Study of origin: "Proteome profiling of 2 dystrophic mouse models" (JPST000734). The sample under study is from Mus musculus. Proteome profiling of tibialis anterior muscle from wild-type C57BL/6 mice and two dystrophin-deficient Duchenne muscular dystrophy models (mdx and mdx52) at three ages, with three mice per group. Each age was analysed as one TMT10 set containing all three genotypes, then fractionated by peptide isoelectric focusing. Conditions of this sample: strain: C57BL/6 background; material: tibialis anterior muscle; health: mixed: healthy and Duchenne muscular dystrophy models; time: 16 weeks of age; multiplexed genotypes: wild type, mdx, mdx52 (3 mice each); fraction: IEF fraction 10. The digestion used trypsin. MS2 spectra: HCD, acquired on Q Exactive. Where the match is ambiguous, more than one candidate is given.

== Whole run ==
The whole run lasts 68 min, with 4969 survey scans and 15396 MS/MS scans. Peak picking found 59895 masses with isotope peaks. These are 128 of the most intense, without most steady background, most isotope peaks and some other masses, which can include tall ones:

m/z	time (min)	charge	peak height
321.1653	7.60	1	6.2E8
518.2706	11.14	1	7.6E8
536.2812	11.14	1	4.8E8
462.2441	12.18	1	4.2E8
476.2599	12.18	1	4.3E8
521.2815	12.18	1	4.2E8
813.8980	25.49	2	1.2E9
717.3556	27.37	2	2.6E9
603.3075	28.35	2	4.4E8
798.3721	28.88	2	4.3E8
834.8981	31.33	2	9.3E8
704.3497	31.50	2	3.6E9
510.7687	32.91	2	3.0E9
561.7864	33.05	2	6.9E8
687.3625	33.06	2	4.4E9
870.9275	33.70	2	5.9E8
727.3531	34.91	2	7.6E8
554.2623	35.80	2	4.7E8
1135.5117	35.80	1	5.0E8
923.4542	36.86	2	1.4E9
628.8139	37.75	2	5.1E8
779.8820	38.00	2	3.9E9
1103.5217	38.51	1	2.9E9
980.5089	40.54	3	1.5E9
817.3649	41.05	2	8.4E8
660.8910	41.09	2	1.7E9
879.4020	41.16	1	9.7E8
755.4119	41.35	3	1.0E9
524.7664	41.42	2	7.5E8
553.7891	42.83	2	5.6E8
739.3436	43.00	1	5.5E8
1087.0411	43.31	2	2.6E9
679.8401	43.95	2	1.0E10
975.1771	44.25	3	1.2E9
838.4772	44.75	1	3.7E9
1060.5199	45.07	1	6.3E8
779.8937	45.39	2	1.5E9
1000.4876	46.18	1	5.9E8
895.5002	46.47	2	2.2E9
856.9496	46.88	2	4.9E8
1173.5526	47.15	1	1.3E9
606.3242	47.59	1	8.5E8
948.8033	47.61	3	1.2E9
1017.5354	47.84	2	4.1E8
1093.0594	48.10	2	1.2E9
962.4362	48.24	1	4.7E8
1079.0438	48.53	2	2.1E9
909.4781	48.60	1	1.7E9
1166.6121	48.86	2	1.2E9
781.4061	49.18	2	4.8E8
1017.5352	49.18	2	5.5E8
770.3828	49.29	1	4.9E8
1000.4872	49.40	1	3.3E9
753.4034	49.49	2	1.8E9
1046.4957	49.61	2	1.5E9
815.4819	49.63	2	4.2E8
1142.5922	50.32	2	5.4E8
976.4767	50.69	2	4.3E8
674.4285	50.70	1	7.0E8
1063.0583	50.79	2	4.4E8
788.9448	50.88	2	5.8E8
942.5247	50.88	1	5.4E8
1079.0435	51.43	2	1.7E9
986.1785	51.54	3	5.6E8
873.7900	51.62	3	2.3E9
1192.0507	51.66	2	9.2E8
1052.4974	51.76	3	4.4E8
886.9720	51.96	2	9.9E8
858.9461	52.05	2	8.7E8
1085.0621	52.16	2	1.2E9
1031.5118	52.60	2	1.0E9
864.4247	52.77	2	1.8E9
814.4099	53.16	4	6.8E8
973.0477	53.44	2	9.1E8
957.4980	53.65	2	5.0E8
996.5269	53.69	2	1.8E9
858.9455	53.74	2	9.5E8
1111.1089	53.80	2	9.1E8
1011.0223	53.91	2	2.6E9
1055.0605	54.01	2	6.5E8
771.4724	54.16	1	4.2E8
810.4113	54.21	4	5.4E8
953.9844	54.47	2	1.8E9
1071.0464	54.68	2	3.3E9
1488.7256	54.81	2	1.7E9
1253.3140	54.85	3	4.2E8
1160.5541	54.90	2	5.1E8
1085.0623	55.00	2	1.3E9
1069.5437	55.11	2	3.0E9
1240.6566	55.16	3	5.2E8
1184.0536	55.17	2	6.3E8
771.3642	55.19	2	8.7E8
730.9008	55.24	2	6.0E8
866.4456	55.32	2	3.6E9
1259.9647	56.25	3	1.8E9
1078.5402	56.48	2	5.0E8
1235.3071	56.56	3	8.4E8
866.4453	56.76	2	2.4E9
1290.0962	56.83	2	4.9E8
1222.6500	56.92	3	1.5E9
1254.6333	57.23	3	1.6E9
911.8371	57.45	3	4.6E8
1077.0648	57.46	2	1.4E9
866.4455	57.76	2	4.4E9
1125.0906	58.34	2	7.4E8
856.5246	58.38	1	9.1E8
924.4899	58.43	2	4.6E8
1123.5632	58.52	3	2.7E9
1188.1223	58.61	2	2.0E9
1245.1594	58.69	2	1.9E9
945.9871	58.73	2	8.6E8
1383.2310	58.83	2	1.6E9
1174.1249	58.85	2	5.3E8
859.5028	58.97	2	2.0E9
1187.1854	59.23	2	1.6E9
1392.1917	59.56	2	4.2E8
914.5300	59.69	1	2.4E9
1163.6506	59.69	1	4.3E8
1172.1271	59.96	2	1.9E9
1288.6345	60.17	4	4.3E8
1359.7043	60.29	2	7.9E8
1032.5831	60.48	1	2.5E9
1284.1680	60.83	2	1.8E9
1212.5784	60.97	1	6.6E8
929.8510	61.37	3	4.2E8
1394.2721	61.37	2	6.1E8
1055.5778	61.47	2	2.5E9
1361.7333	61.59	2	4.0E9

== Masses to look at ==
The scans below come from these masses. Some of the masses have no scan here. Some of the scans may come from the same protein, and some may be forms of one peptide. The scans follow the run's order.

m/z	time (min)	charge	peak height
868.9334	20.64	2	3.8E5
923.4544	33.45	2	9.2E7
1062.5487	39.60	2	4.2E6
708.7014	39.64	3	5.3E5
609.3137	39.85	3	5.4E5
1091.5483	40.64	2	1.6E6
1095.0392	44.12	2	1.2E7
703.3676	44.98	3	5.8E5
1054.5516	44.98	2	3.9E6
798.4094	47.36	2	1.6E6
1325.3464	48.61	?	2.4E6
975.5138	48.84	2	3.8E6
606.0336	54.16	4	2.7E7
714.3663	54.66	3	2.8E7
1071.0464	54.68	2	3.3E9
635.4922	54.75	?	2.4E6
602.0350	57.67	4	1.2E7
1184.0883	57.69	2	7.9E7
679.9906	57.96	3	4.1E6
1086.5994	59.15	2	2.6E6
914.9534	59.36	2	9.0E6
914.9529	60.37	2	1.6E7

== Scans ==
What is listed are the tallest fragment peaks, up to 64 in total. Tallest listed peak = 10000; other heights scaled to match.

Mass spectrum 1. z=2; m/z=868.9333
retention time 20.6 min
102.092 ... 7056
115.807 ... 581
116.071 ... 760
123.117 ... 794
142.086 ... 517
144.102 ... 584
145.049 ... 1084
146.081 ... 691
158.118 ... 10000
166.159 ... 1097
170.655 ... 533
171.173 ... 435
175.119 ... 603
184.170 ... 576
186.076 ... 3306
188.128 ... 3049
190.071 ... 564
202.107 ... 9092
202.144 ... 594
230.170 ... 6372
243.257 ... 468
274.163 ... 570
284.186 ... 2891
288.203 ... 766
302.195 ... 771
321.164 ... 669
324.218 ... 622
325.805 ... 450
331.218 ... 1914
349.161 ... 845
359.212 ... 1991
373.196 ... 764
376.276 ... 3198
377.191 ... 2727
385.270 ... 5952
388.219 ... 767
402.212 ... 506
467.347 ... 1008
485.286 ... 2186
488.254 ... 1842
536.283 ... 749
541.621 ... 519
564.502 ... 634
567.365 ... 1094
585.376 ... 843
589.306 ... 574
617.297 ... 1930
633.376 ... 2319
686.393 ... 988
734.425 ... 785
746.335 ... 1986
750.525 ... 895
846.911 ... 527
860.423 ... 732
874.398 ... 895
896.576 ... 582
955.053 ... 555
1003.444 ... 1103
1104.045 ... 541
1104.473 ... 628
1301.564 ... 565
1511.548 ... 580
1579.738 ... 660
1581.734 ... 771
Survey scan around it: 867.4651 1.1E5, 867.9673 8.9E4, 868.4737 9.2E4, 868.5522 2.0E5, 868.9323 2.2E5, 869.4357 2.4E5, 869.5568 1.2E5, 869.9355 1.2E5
What each peak is:
m/z 230.170: tag ion
m/z 376.276: y1
m/z 633.376: y3
m/z 359.212: b1
m/z 746.335: b4
m/z 617.297: b3
m/z 331.218: a1
m/z 488.254: b2
m/z 1003.444: b6
m/z 874.398: b5
m/z 734.425: y4
m/z 860.423: prec-NH3 2+
m/z 589.306: a3
Assignment: (tmt)-EEEEQETQEK(tmt) (almost certain, 99%)
From: Neurofilament medium polypeptide (Nefm, P08553)

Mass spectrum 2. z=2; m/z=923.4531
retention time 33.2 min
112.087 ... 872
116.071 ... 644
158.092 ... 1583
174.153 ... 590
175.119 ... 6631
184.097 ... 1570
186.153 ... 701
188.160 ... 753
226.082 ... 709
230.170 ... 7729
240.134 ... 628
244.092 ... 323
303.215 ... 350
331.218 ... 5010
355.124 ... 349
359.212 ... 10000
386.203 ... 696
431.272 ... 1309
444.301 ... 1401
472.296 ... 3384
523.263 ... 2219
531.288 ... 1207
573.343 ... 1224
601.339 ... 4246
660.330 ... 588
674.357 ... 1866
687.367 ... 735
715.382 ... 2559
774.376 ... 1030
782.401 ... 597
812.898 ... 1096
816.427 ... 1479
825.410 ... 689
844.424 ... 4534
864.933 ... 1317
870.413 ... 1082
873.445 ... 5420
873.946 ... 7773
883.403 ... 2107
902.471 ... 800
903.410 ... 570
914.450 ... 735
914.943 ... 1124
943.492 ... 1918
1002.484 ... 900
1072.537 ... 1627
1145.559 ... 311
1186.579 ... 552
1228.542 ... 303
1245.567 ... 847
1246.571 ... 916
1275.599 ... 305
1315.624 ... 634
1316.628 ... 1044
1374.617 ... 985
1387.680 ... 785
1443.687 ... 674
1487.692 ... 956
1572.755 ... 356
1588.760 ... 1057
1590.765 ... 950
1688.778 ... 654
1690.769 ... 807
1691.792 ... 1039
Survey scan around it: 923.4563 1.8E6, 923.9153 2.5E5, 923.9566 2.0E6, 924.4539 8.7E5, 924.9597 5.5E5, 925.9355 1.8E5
What each peak is:
m/z 359.212: b1
m/z 230.170: tag ion
m/z 175.119: y1
m/z 331.218: a1
m/z 844.424: b5
m/z 601.339: b3
m/z 472.296: b2
m/z 715.382: b4
m/z 943.492: b6
m/z 1072.537: b7
m/z 158.092: y1-NH3
m/z 816.427: a5
m/z 444.301: a2
m/z 573.343: a3
m/z 531.288: y3
m/z 914.943: prec-NH3 2+
m/z 774.376: y5
m/z 1374.617: y10
m/z 1487.692: y11
m/z 1246.571: y9 isotope
m/z 1002.484: y7
m/z 112.087: imm. R-NH3
m/z 1245.567: y9
m/z 914.450: prec-H2O 2+
m/z 226.082: int EN-H2O
m/z 386.203: y2-NH3
m/z 1443.687: b10
m/z 1315.624: b9
m/z 660.330: y4
m/z 903.410: y6
m/z 1186.579: b8
m/z 244.092: int EN
m/z 1228.542: y9-NH3
Assignment: (tmt)-ELENEVENEQK(succ)R (highly likely, 90%)
From: Myosin-4 (Myh4, Q5SX39)

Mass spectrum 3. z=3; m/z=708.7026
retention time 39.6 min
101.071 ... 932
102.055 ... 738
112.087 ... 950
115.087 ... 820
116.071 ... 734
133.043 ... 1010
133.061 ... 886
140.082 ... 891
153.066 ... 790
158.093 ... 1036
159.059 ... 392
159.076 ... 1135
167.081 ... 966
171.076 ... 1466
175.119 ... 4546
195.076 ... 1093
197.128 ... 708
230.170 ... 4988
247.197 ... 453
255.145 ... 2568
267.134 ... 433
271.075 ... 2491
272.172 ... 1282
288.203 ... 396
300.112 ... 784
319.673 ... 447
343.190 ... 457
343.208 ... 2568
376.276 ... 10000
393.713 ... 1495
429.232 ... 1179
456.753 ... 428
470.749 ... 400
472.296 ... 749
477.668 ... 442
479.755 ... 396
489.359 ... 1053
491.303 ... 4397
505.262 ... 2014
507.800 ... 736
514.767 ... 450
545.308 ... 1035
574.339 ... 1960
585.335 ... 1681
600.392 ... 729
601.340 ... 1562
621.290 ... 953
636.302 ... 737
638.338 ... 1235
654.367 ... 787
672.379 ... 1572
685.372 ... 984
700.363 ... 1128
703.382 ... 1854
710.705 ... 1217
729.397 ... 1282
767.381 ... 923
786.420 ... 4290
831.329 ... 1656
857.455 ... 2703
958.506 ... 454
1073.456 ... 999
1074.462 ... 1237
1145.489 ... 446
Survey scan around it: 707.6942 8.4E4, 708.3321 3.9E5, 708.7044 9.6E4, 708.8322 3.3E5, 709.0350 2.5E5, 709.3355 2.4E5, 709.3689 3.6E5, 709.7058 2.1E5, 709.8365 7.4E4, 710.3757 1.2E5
What each peak is:
m/z 376.276: y1
m/z 230.170: tag ion
m/z 491.303: y2
m/z 786.420: b6
m/z 857.455: b7
m/z 574.339: y3-CH4SO
m/z 703.382: y4-CH4SO
m/z 672.379: b4
m/z 601.340: b3
m/z 729.397: b5
m/z 638.338: y3
m/z 101.071: imm. Q
m/z 767.381: y4
m/z 654.367: b4-H2O
m/z 472.296: b2
m/z 102.055: imm. E
m/z 958.506: b8
m/z 319.673: y3 2+
Assignment: (tmt)-LEEAGGATSAQIEM(ox)N(deam)K(tmt) (almost certain, 99%)
From: Myosin-4 (Myh4, Q5SX39) (or a close relative)

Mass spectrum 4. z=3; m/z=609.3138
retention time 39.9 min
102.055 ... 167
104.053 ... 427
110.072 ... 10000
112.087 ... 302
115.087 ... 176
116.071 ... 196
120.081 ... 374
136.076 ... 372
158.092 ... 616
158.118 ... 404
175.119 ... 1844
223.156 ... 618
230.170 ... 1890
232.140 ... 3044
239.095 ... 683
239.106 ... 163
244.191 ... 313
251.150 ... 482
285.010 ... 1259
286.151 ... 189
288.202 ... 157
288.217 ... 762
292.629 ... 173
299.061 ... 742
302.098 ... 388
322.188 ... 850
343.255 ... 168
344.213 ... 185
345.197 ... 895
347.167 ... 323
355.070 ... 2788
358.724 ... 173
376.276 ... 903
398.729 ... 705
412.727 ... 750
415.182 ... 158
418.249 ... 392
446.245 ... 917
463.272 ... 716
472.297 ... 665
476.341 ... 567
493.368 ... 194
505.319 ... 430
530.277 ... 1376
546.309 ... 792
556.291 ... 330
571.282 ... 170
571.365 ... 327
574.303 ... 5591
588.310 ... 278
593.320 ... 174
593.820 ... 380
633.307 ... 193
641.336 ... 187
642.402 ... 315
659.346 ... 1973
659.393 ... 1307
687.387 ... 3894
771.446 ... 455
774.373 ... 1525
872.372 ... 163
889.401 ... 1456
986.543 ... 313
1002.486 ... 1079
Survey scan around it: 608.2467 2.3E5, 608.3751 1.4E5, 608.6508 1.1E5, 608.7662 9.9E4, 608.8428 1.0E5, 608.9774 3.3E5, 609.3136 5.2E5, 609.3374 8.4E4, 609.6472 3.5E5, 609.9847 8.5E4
What each peak is:
m/z 110.072: imm. H
m/z 574.303: b3
m/z 687.387: b4
m/z 659.346: y6
m/z 230.170: tag ion
m/z 774.373: y7
m/z 889.401: y8
m/z 659.393: a4
m/z 1002.486: y9
m/z 446.245: b2
m/z 345.197: b1
m/z 546.309: a3
m/z 412.727: b5 2+
m/z 223.156: int LH-CO
m/z 251.150: int LH
m/z 418.249: a2
m/z 302.098: y3-NH3
m/z 556.291: b3-H2O
m/z 112.087: imm. R-NH3
m/z 588.310: y5
m/z 641.336: y6-H2O
m/z 571.282: y5-NH3
m/z 872.372: y8-NH3
m/z 415.182: int LDDA
Assignment: (tmt)-DTQLHLDDALRGQD (almost certain, 99%)
From: Myosin-4 (Myh4, Q5SX39)

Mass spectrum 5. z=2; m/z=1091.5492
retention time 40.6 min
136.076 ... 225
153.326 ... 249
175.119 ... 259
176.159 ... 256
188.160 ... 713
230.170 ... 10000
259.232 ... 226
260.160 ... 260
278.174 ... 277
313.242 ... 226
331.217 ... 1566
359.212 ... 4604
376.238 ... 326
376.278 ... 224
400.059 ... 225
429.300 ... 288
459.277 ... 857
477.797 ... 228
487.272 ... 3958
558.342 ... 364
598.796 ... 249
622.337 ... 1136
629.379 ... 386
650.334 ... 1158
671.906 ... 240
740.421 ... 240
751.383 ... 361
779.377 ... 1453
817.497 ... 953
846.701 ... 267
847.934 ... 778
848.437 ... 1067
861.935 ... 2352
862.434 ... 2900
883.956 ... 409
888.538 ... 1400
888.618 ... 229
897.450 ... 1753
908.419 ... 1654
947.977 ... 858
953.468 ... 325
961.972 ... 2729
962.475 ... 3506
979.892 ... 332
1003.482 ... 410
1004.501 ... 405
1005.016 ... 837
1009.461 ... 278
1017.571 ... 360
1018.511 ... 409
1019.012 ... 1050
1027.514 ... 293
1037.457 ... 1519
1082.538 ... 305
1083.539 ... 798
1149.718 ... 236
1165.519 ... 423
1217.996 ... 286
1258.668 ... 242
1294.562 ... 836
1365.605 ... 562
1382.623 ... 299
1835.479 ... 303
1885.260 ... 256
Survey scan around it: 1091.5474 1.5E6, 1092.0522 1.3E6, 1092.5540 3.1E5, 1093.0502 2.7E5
What each peak is:
m/z 230.170: tag ion
m/z 359.212: b1
m/z 487.272: b2
m/z 962.475: b12 2+ isotope
m/z 862.434: b10 2+ isotope
m/z 961.972: b12 2+
m/z 861.935: b10 2+
m/z 897.450: b11 2+
m/z 908.419: b5
m/z 331.217: a1
m/z 1037.457: b6
m/z 779.377: b4
m/z 888.538: y6
m/z 650.334: b3
m/z 622.337: a3
m/z 817.497: y5
m/z 459.277: a2
m/z 1294.562: b8
m/z 1365.605: b9
m/z 1165.519: b7
m/z 1018.511: b13 2+
m/z 629.379: int EAK(tmt)A
m/z 558.342: int EAK(tmt)
m/z 751.383: a4
m/z 1017.571: y7
m/z 1082.538: prec-H2O 2+
m/z 429.300: int AK(tmt)
m/z 1009.461: a6
m/z 260.160: y2
m/z 136.076: imm. Y
Assignment: (tmt)-EQYEEEQEAK(tmt)AELQ (almost certain, 99%)
From: Myosin-4 (Myh4, Q5SX39) (or a close relative)

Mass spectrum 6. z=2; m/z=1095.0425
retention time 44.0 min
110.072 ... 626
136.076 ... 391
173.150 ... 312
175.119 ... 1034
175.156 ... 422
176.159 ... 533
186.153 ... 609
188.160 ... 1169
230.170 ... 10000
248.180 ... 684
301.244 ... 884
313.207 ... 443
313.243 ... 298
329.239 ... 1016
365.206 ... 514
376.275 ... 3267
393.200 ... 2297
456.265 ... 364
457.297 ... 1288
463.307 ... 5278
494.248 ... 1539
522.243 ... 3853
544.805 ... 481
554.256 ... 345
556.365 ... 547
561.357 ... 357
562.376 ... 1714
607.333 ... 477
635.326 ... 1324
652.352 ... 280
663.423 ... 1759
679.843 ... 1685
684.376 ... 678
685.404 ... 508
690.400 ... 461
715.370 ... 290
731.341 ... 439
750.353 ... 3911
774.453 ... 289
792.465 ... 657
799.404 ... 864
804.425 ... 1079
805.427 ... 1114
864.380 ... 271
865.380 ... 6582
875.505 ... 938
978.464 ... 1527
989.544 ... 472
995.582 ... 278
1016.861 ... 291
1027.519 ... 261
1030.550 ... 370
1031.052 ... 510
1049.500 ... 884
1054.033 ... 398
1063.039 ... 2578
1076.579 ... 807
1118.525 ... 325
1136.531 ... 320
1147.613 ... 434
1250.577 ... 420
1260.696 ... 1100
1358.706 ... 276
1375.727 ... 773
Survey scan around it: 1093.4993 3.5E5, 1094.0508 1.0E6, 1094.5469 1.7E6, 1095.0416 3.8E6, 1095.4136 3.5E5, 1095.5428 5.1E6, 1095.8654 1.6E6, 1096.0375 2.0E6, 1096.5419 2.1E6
What each peak is:
m/z 230.170: tag ion
m/z 865.380: b5
m/z 463.307: y2
m/z 750.353: b4
m/z 522.243: b2
m/z 376.275: y1
m/z 1063.039: prec-CH4SO 2+
m/z 393.200: b1
m/z 663.423: y4
m/z 562.376: y3
m/z 494.248: a2
m/z 978.464: b6
m/z 635.326: b3
m/z 1260.696: y10-CH4SO
m/z 875.505: y6-CH4SO
m/z 1049.500: b7
m/z 1076.579: y8-CH4SO
m/z 1375.727: y11-CH4SO
m/z 792.465: y5
m/z 365.206: a1
m/z 607.333: a3
m/z 989.544: y7-CH4SO
m/z 1147.613: y9-CH4SO
m/z 1250.577: b9
m/z 1118.525: b8-H2O
m/z 1136.531: b8
m/z 774.453: y5-H2O
Assignment: (tmt)-M(diox)EIDDLASNM(ox)ETVSK(tmt) (highly likely, 90%)
From: Myosin-4 (Myh4, Q5SX39)

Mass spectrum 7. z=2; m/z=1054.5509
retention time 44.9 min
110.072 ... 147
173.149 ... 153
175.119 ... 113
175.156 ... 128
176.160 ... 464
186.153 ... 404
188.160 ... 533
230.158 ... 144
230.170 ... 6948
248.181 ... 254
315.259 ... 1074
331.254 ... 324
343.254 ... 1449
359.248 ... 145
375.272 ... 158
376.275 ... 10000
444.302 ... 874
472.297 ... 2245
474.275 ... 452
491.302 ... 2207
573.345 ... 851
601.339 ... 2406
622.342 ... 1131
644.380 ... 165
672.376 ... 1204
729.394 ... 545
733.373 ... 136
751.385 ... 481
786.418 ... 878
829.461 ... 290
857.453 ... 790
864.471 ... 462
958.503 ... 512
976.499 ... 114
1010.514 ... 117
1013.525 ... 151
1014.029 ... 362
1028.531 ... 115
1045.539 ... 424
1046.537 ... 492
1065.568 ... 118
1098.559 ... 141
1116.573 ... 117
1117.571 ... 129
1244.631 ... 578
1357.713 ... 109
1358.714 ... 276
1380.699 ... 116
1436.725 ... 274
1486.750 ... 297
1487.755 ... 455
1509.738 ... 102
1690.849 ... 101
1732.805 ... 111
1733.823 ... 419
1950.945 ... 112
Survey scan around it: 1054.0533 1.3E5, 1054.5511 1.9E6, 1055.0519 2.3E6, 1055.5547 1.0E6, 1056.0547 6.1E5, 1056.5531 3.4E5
Compared with scan 3, this peptide measures about 16.00 Da lighter. The peaks in common include that scan's b3, b4, b5, b6, b7, b8, y1 and y2. Moved by the same mass: that scan's y3 to 622.342, y4 to 751.385.
What each peak is:
m/z 376.275: y1
m/z 230.170: tag ion
m/z 601.339: b3
m/z 472.297: b2
m/z 491.302: y2
m/z 343.254: b1
m/z 672.376: b4
m/z 622.342: y3
m/z 315.259: a1
m/z 786.418: b6
m/z 444.302: a2
m/z 573.345: a3
m/z 857.453: b7
m/z 1244.631: b11
m/z 729.394: b5
m/z 958.503: b8
m/z 1046.537: y7-NH3
m/z 751.385: y4
m/z 864.471: y5
m/z 1487.755: b13 isotope
m/z 474.275: y2-NH3
m/z 1045.539: b9
m/z 1486.750: b13
m/z 829.461: a7
m/z 1436.725: y12
m/z 644.380: a4
m/z 359.248: y1-NH3
m/z 1098.559: b10-H2O
m/z 733.373: y4-H2O
m/z 1117.571: b10 isotope
m/z 1116.573: b10
m/z 1357.713: b12
Assignment: (tmt)-LEEAGGATSAQIEMN(deam)K(tmt) (almost certain, 99%)
From: Myosin-4 (Myh4, Q5SX39) (or a close relative)

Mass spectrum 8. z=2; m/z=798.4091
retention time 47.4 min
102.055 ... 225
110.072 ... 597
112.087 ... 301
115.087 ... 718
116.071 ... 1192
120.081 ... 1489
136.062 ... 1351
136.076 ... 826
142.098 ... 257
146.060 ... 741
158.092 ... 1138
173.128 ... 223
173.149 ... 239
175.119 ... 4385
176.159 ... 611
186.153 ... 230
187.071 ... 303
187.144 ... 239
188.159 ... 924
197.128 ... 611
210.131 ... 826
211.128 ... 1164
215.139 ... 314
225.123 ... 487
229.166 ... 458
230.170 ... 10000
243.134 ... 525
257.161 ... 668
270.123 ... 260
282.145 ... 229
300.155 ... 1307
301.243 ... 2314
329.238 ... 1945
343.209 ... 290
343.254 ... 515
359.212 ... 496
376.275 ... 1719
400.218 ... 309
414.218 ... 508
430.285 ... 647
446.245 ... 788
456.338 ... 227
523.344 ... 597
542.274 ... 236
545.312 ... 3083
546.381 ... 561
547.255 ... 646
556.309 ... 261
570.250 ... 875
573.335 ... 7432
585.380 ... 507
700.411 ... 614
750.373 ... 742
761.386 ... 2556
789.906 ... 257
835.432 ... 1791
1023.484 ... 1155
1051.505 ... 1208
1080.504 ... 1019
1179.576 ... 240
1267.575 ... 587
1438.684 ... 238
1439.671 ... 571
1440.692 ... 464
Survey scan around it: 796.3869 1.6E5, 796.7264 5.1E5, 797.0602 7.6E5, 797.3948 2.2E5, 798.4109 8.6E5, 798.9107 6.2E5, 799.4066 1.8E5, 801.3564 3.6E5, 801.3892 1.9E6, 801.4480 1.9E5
What each peak is:
m/z 230.170: tag ion
m/z 573.335: y5
m/z 175.119: y1
m/z 545.312: b3
m/z 761.386: b5
m/z 301.243: a1
m/z 329.238: b1
m/z 835.432: y7
m/z 120.081: imm. F
m/z 300.155: int GVE(me)
m/z 1051.505: y9
m/z 1023.484: b7
m/z 158.092: y1-NH3
m/z 1080.504: b8
m/z 257.161: y2-NH3
m/z 430.285: b2
m/z 1267.575: y11
m/z 243.134: int VE(me)
m/z 225.123: int VE(me)-H2O
m/z 215.139: int VE(me)-CO
m/z 400.218: y3-NH3
m/z 112.087: imm. R-NH3
m/z 556.309: y5-NH3
m/z 1179.576: b9
m/z 282.145: int GVE(me)-H2O
Assignment: (tmt)-VTDTDFDGVE(me)VR (highly likely, 90%)
From: Neutral cholesterol ester hydrolase 1 (Nceh1, Q8BLF1)

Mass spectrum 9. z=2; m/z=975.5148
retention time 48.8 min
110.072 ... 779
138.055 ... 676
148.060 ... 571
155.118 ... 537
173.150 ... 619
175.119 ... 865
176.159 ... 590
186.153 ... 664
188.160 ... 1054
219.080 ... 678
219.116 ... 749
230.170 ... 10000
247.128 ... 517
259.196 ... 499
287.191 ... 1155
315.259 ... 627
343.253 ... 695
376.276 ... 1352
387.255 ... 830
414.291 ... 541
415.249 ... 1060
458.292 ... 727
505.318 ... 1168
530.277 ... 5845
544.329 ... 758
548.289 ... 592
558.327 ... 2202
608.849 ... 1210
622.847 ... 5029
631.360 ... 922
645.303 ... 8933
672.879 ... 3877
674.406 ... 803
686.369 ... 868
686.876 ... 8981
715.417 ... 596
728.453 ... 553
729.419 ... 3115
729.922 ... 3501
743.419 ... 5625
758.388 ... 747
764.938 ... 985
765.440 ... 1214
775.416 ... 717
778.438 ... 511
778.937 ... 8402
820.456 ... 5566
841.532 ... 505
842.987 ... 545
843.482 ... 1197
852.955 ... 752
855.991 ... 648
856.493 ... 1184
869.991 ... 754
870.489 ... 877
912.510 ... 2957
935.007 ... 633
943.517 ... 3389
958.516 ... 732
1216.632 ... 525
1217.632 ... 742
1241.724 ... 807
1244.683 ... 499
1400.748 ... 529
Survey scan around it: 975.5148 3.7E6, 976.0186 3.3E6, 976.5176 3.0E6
What each peak is:
m/z 230.170: tag ion
m/z 686.876: b8 2+
m/z 645.303: b4
m/z 778.937: b10 2+
m/z 530.277: b3
m/z 743.419: b9 2+
m/z 622.847: b7 2+
m/z 943.517: prec-CH4SO 2+
m/z 558.327: b6 2+
m/z 287.191: b1
m/z 415.249: b2
m/z 387.255: a2
m/z 1241.724: y9-CH4SO
m/z 758.388: b5
m/z 219.080: int AM(ox)
m/z 715.417: int DLK(tmt)E
m/z 148.060: y1
m/z 728.453: int LK(tmt)EQ
m/z 247.128: y2
m/z 259.196: a1
m/z 1244.683: b7
Assignment: (tmt)-GQDDLK(tmt)EQLAM(ox)VE (almost certain, 99%)
From: Myosin-4 (Myh4, Q5SX39)

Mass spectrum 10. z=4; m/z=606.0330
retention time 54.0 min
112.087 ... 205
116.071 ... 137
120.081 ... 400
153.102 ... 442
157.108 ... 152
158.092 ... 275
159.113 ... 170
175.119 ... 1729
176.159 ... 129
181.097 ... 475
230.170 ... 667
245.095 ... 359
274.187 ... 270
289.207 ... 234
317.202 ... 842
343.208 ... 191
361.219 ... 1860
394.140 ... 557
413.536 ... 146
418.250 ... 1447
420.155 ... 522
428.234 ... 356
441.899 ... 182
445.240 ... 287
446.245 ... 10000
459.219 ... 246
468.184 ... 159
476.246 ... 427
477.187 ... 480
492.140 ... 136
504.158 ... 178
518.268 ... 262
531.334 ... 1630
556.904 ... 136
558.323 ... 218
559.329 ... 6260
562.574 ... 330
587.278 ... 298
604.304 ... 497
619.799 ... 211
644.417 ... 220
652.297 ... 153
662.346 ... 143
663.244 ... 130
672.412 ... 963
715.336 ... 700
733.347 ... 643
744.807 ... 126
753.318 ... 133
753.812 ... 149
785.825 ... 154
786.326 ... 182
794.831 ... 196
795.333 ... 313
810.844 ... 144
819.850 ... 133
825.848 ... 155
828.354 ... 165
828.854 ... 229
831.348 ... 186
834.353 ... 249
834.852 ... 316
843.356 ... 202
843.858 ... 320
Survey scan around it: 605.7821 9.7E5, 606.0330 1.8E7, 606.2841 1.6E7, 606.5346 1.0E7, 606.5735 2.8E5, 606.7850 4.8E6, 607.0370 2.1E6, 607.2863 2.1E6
What each peak is:
m/z 446.245: b2
m/z 559.329: b3
m/z 361.219: y3
m/z 175.119: y1
m/z 531.334: a3
m/z 418.250: a2
m/z 672.412: b4
m/z 317.202: b1
m/z 230.170: tag ion
m/z 604.304: y5
m/z 476.246: y4
m/z 120.081: imm. F
m/z 245.095: int PM(ox)
m/z 428.234: b2-H2O
m/z 587.278: y5-NH3
m/z 158.092: y1-NH3
m/z 274.187: y2
m/z 459.219: y4-NH3
m/z 289.207: a1
m/z 644.417: a4
m/z 112.087: imm. R-NH3
m/z 343.208: y3-H2O
m/z 157.108: y1-H2O
m/z 753.318: y13 2+
Assignment: (tmt)-SEIIPM(ox)FSNLASDEQDSVR + a calcium ion in place of two protons (+37.947 Da) (site open) (more likely than not, 80%); else (tmt)-SEIIP(ox)MFSNLASDEQDSVR with a calcium ion in place of two protons (+37.947 Da); the site is not settled (less likely, 10%)
Positional isomers that this scan does not fully resolve.
From: Serine/threonine-protein phosphatase 2A 65 kDa regulatory subunit A alpha isoform (Ppp2r1a, Q76MZ3)

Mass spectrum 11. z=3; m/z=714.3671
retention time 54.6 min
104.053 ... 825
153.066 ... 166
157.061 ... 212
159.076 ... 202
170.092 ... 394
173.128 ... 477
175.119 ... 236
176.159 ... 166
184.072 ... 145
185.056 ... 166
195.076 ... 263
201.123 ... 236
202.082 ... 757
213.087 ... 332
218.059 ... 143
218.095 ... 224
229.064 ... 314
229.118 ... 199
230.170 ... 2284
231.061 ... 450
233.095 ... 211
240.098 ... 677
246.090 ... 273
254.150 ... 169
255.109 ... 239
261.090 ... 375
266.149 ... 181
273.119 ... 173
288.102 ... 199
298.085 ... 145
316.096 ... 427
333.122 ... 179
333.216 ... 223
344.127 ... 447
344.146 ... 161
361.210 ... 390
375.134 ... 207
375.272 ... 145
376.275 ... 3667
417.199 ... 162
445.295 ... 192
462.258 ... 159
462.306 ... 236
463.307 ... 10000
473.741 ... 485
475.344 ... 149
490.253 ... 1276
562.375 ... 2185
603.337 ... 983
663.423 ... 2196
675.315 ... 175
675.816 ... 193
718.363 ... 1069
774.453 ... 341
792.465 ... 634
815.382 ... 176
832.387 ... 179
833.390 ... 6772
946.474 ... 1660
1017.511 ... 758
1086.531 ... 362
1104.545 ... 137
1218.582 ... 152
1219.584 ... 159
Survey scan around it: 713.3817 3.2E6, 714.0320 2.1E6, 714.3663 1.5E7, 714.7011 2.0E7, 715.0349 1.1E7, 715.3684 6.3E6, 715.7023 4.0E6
Relative to scan 6, the neutral mass is about 47.99 Da lighter. Shared peaks include scan 6's y1, y2, y3, y4 and y5.
What each peak is:
m/z 463.307: y2
m/z 833.390: b5
m/z 376.275: y1
m/z 230.170: tag ion
m/z 663.423: y4
m/z 562.375: y3
m/z 946.474: b6
m/z 490.253: b2
m/z 718.363: b4
m/z 603.337: b3
m/z 104.053: imm. M
m/z 1017.511: b7
m/z 202.082: int SN
m/z 792.465: y5
m/z 173.128: int TV-CO
m/z 231.061: int DD
m/z 361.210: b1
m/z 261.090: int ME
m/z 1086.531: b8-H2O
m/z 774.453: y5-H2O
m/z 246.090: int NM
m/z 255.109: int ASN-H2O
m/z 201.123: int TV
m/z 218.095: int NM-CO
m/z 333.216: a1
m/z 233.095: int ME-CO
m/z 375.134: int NME
m/z 159.076: int AS
m/z 229.118: int ID
m/z 445.295: y2-H2O
m/z 333.122: int SNM
m/z 815.382: b5-H2O
m/z 273.119: int ASN
m/z 417.199: int ETVS
m/z 344.146: int IDD
m/z 1219.584: b9 isotope
m/z 462.258: y6 2+
m/z 1218.582: b9
m/z 184.072: int SN-H2O
m/z 1104.545: b8
Assignment: (tmt)-MEIDDLASNMETVSK(tmt) (almost certain, 99%)
From: Myosin-4 (Myh4, Q5SX39)

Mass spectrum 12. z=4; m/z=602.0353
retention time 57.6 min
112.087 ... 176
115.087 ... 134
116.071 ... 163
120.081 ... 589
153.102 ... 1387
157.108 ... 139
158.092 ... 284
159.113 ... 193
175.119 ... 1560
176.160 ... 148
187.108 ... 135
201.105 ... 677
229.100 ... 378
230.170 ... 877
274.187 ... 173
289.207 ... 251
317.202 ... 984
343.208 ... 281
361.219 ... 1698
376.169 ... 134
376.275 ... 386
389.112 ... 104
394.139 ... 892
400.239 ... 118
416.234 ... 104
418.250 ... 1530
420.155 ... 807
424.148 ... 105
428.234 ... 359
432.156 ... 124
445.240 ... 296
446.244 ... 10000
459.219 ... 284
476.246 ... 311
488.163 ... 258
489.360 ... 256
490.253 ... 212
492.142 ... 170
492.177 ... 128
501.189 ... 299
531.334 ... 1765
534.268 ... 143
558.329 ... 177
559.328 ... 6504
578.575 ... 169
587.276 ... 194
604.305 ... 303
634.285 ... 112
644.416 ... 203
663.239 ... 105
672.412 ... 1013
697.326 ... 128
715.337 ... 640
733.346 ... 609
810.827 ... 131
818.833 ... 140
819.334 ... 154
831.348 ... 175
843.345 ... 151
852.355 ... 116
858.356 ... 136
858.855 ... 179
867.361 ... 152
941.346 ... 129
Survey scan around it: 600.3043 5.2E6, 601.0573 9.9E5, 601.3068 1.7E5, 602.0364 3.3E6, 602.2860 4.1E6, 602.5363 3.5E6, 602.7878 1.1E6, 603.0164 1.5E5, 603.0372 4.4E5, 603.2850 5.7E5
What each peak is:
m/z 446.244: b2
m/z 559.328: b3
m/z 531.334: a3
m/z 361.219: y3
m/z 175.119: y1
m/z 418.250: a2
m/z 672.412: b4
m/z 317.202: b1
m/z 230.170: tag ion
m/z 201.105: int PM-CO
m/z 715.337: y6-H2O
m/z 733.346: y6
m/z 120.081: imm. F
m/z 229.100: int PM
m/z 428.234: b2-H2O
m/z 476.246: y4
m/z 604.305: y5
m/z 459.219: y4-NH3
m/z 158.092: y1-NH3
m/z 343.208: y3-H2O
m/z 289.207: a1
m/z 644.416: a4
m/z 587.276: y5-NH3
m/z 159.113: int SV-CO
m/z 858.855: y15-H2O 2+ isotope
m/z 112.087: imm. R-NH3
m/z 274.187: y2
m/z 819.334: y14 2+ isotope
m/z 867.361: y15 2+
m/z 818.833: y14 2+
m/z 157.108: y1-H2O
m/z 858.356: y15-H2O 2+
m/z 187.108: int SV
m/z 376.169: int PMF
Assignment: (tmt)-SEIIPMFSNLASDEQDSVR with a calcium ion in place of two protons (+37.947 Da); the site is not settled (highly likely, 90%)
From: Serine/threonine-protein phosphatase 2A 65 kDa regulatory subunit A alpha isoform (Ppp2r1a, Q76MZ3)

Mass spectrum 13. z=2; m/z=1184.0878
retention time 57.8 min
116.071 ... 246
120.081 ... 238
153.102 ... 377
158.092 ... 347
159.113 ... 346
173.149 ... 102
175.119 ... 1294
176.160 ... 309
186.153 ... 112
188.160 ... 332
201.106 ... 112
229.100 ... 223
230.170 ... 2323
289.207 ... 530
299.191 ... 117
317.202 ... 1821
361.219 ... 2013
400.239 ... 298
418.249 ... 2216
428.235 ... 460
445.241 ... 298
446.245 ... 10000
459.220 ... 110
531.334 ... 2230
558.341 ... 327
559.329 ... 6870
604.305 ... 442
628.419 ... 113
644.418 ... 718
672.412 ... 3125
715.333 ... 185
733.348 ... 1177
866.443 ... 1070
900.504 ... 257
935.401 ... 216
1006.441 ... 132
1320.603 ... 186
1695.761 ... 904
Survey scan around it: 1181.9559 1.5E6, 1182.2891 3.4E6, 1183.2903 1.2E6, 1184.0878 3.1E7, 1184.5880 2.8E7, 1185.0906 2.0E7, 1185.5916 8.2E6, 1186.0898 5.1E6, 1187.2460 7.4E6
Relative to scan 12, this peptide measures about 37.95 Da lighter. Shared peaks include that scan's b1, b2, b3, b4, y1, y3, y5 and y6.
What each peak is:
m/z 446.245: b2
m/z 559.329: b3
m/z 672.412: b4
m/z 230.170: tag ion
m/z 531.334: a3
m/z 418.249: a2
m/z 361.219: y3
m/z 317.202: b1
m/z 175.119: y1
m/z 733.348: y6
m/z 1695.761: y15
m/z 644.418: a4
m/z 289.207: a1
m/z 428.235: b2-H2O
m/z 604.305: y5
m/z 158.092: y1-NH3
m/z 900.504: b6
m/z 120.081: imm. F
m/z 229.100: int PM
m/z 935.401: y8
m/z 1320.603: y12
m/z 715.333: y6-H2O
m/z 1006.441: y9
m/z 201.106: int PM-CO
m/z 459.220: y4-NH3
Assignment: (tmt)-SEIIPMFSNLASDEQDSVR (almost certain, 99%)
From: Serine/threonine-protein phosphatase 2A 65 kDa regulatory subunit A alpha isoform (Ppp2r1a, Q76MZ3)

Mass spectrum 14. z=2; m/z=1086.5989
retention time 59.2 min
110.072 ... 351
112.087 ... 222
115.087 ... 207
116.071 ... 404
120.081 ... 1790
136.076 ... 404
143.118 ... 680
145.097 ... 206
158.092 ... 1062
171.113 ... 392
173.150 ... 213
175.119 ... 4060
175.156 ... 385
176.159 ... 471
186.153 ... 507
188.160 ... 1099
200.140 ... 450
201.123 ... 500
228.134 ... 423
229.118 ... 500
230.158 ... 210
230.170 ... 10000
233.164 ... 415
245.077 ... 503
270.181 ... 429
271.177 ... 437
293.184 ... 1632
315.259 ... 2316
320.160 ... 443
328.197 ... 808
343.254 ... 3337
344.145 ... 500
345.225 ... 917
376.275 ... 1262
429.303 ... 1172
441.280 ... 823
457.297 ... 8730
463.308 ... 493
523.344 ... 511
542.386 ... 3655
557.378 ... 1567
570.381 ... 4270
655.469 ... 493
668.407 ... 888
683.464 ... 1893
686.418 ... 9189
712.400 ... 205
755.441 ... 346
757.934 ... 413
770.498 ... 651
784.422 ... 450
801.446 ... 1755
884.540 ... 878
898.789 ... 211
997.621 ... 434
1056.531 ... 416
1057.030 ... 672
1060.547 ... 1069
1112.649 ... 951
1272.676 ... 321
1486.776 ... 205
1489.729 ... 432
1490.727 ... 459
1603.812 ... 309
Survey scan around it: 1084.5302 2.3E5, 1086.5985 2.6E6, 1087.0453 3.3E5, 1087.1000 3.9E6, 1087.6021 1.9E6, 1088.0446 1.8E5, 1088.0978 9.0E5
What each peak is:
m/z 230.170: tag ion
m/z 686.418: y6
m/z 457.297: b2
m/z 570.381: b3
m/z 175.119: y1
m/z 542.386: a3
m/z 343.254: b1
m/z 315.259: a1
m/z 683.464: b4
m/z 801.446: y7
m/z 557.378: y5
m/z 429.303: a2
m/z 1060.547: y9
m/z 158.092: y1-NH3
m/z 1112.649: b8
m/z 345.225: y3
m/z 668.407: y6-H2O
m/z 884.540: b6
m/z 441.280: y4-NH3
m/z 328.197: y3-NH3
m/z 143.118: int IG-CO
m/z 770.498: b5
m/z 245.077: int N(deam)E
m/z 344.145: int VN(deam)E
m/z 201.123: int IS
m/z 229.118: int LD
m/z 655.469: a4
m/z 1490.727: y13 isotope
m/z 200.140: int NI-CO
m/z 784.422: y7-NH3
m/z 271.177: y2-NH3
m/z 997.621: b7
m/z 1489.729: y13
m/z 270.181: int VIG
m/z 228.134: int NI
m/z 171.113: int IG
m/z 1272.676: b9
m/z 112.087: imm. R-NH3
m/z 1486.776: b11
Assignment: (tmt)-LNIISNLDC(cam)VN(deam)EVIGIR (almost certain, 99%)
From: Serine/threonine-protein phosphatase 2A 65 kDa regulatory subunit A alpha isoform (Ppp2r1a, Q76MZ3) (or a close relative)

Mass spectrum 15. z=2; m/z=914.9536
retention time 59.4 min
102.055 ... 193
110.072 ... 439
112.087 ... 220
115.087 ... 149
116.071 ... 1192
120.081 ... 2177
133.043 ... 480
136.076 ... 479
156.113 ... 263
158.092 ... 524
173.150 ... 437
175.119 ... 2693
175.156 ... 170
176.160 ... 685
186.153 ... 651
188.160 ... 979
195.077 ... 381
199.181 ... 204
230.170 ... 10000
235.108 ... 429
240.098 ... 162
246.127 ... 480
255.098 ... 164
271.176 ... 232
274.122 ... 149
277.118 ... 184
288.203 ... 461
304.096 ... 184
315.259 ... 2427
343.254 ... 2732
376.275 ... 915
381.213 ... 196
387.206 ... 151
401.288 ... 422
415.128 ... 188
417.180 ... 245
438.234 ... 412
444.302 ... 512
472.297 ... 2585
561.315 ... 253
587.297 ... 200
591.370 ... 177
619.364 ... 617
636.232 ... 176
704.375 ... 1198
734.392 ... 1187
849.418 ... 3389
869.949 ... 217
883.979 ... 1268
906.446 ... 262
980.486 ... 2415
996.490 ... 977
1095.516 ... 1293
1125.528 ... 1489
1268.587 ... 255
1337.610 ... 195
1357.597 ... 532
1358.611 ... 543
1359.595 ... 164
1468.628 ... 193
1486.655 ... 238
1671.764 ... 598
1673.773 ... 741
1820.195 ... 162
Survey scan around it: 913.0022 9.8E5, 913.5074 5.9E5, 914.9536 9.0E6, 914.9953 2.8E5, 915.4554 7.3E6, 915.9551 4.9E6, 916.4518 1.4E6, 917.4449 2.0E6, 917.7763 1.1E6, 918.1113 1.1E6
What each peak is:
m/z 230.170: tag ion
m/z 849.418: b5
m/z 343.254: b1
m/z 175.119: y1
m/z 472.297: b2
m/z 315.259: a1
m/z 980.486: y7
m/z 120.081: imm. F
m/z 1125.528: b7
m/z 1095.516: y8
m/z 704.375: y5
m/z 734.392: b4
m/z 996.490: b6
m/z 619.364: b3
m/z 1358.611: y10 isotope
m/z 1357.597: y10
m/z 158.092: y1-NH3
m/z 444.302: a2
m/z 133.043: imm. C(cam)
m/z 246.127: int C(cam)L-CO
m/z 288.203: y2
m/z 401.288: y3
m/z 906.446: prec-NH3 2+
m/z 1268.587: b8
m/z 561.315: y4
m/z 417.180: int E(me)C(cam)L
m/z 1486.655: y11
m/z 271.176: y2-NH3
m/z 112.087: imm. R-NH3
m/z 102.055: imm. E
m/z 1468.628: y11-H2O
m/z 277.118: int EF
m/z 304.096: int E(me)C(cam)
m/z 591.370: a3
m/z 387.206: int C(cam)LL
m/z 274.122: int C(cam)L
Assignment: (tmt)-IEFDDFEE(me)C(cam)LLR (highly likely, 90%)
From: NADH dehydrogenase [ubiquinone] iron-sulfur protein 5 (Ndufs5, Q99LY9)

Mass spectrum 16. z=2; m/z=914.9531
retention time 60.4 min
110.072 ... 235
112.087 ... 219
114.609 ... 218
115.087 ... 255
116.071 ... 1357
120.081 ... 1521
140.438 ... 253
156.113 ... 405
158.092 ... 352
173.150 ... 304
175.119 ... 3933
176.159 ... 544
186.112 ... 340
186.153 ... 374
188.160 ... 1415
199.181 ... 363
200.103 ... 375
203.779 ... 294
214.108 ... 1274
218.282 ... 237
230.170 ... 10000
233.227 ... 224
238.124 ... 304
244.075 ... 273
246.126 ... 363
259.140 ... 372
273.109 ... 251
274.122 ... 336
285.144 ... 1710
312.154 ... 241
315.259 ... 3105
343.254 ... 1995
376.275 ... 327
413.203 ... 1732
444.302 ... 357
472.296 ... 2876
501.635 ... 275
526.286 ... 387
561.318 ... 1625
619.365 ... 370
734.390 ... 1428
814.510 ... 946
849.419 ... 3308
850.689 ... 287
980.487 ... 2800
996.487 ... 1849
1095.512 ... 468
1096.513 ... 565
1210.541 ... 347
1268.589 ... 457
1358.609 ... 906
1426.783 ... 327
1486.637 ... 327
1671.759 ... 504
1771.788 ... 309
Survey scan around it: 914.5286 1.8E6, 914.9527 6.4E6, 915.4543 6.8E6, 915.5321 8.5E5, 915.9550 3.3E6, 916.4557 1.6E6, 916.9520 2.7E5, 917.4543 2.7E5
What each peak is:
m/z 230.170: tag ion
m/z 175.119: y1
m/z 849.419: b5
m/z 315.259: a1
m/z 472.296: b2
m/z 980.487: y7
m/z 343.254: b1
m/z 996.487: b6
m/z 561.318: y4
m/z 120.081: imm. F
m/z 734.390: b4
m/z 1096.513: y8 isotope
m/z 1095.512: y8
m/z 1268.589: b8
m/z 619.365: b3
m/z 246.126: int C(cam)L-CO
m/z 444.302: a2
m/z 158.092: y1-NH3
m/z 1210.541: y9
m/z 274.122: int C(cam)L
m/z 273.109: int E(me)E
m/z 112.087: imm. R-NH3
Assignment: (tmt)-IEFDDFE(me)EC(cam)LLR (about even, 45%); else (tmt)-IEFDDFEE(me)C(cam)LLR (about even, 45%)
Positional isomers that this scan does not fully resolve.
From: NADH dehydrogenase [ubiquinone] iron-sulfur protein 5 (Ndufs5, Q99LY9)

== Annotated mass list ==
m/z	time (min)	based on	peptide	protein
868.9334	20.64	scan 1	(tmt)-EEEEQETQEK(tmt)	Nefm
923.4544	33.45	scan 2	(tmt)-ELENEVENEQK(succ)R	Myh4
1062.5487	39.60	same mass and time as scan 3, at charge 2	(tmt)-LEEAGGATSAQIEM(ox)N(deam)K(tmt)	Myh4 (or a close relative)
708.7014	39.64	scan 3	(tmt)-LEEAGGATSAQIEM(ox)N(deam)K(tmt)	Myh4 (or a close relative)
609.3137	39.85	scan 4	(tmt)-DTQLHLDDALRGQD	Myh4
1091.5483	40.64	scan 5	(tmt)-EQYEEEQEAK(tmt)AELQ	Myh4 (or a close relative)
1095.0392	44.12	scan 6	(tmt)-M(diox)EIDDLASNM(ox)ETVSK(tmt)	Myh4
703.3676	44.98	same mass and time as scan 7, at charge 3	(tmt)-LEEAGGATSAQIEMN(deam)K(tmt)	Myh4 (or a close relative)
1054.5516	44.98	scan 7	(tmt)-LEEAGGATSAQIEMN(deam)K(tmt)	Myh4 (or a close relative)
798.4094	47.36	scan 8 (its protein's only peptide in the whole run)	(tmt)-VTDTDFDGVE(me)VR	Nceh1 (rests on one peptide)
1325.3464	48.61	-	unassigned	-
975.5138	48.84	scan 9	(tmt)-GQDDLK(tmt)EQLAM(ox)VE	Myh4
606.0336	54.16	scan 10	(tmt)-SEIIPM(ox)FSNLASDEQDSVR and a calcium ion in place of two protons (+37.947 Da), position not fixed by the fragments (site uncertain)	Ppp2r1a
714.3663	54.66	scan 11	(tmt)-MEIDDLASNMETVSK(tmt)	Myh4
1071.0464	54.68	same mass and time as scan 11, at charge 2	(tmt)-MEIDDLASNMETVSK(tmt)	Myh4
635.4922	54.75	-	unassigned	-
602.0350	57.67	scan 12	(tmt)-SEIIPMFSNLASDEQDSVR with a calcium ion in place of two protons (+37.947 Da); the site is not settled	Ppp2r1a
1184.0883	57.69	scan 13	(tmt)-SEIIPMFSNLASDEQDSVR	Ppp2r1a
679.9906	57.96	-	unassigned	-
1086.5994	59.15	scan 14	(tmt)-LNIISNLDC(cam)VN(deam)EVIGIR	Ppp2r1a (or a close relative)
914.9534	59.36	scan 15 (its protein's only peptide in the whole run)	(tmt)-IEFDDFEE(me)C(cam)LLR	Ndufs5 (rests on one peptide)
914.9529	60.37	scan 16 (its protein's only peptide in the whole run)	(tmt)-IEFDDFE(me)EC(cam)LLR (site uncertain)	Ndufs5 (rests on one peptide)

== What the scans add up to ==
- Scans 2, 3, 4, 5, 6, 7, 9 and 11: 6 peptides of Myosin-4 (Myh4, Q5SX39). These scans cover residues 1154-1169, 1230-1244, 1349-1362, 1656-1679 and 1825-1836 of its 1939 residues. 2 of the peptides could also come from a close relative.
- Scans 10, 12, 13 and 14: 2 peptides of Serine/threonine-protein phosphatase 2A 65 kDa regulatory subunit A alpha isoform (Ppp2r1a, Q76MZ3). These scans cover residues 203-221 and 382-398 of its 589 residues. 1 of the peptides could also come from a close relative.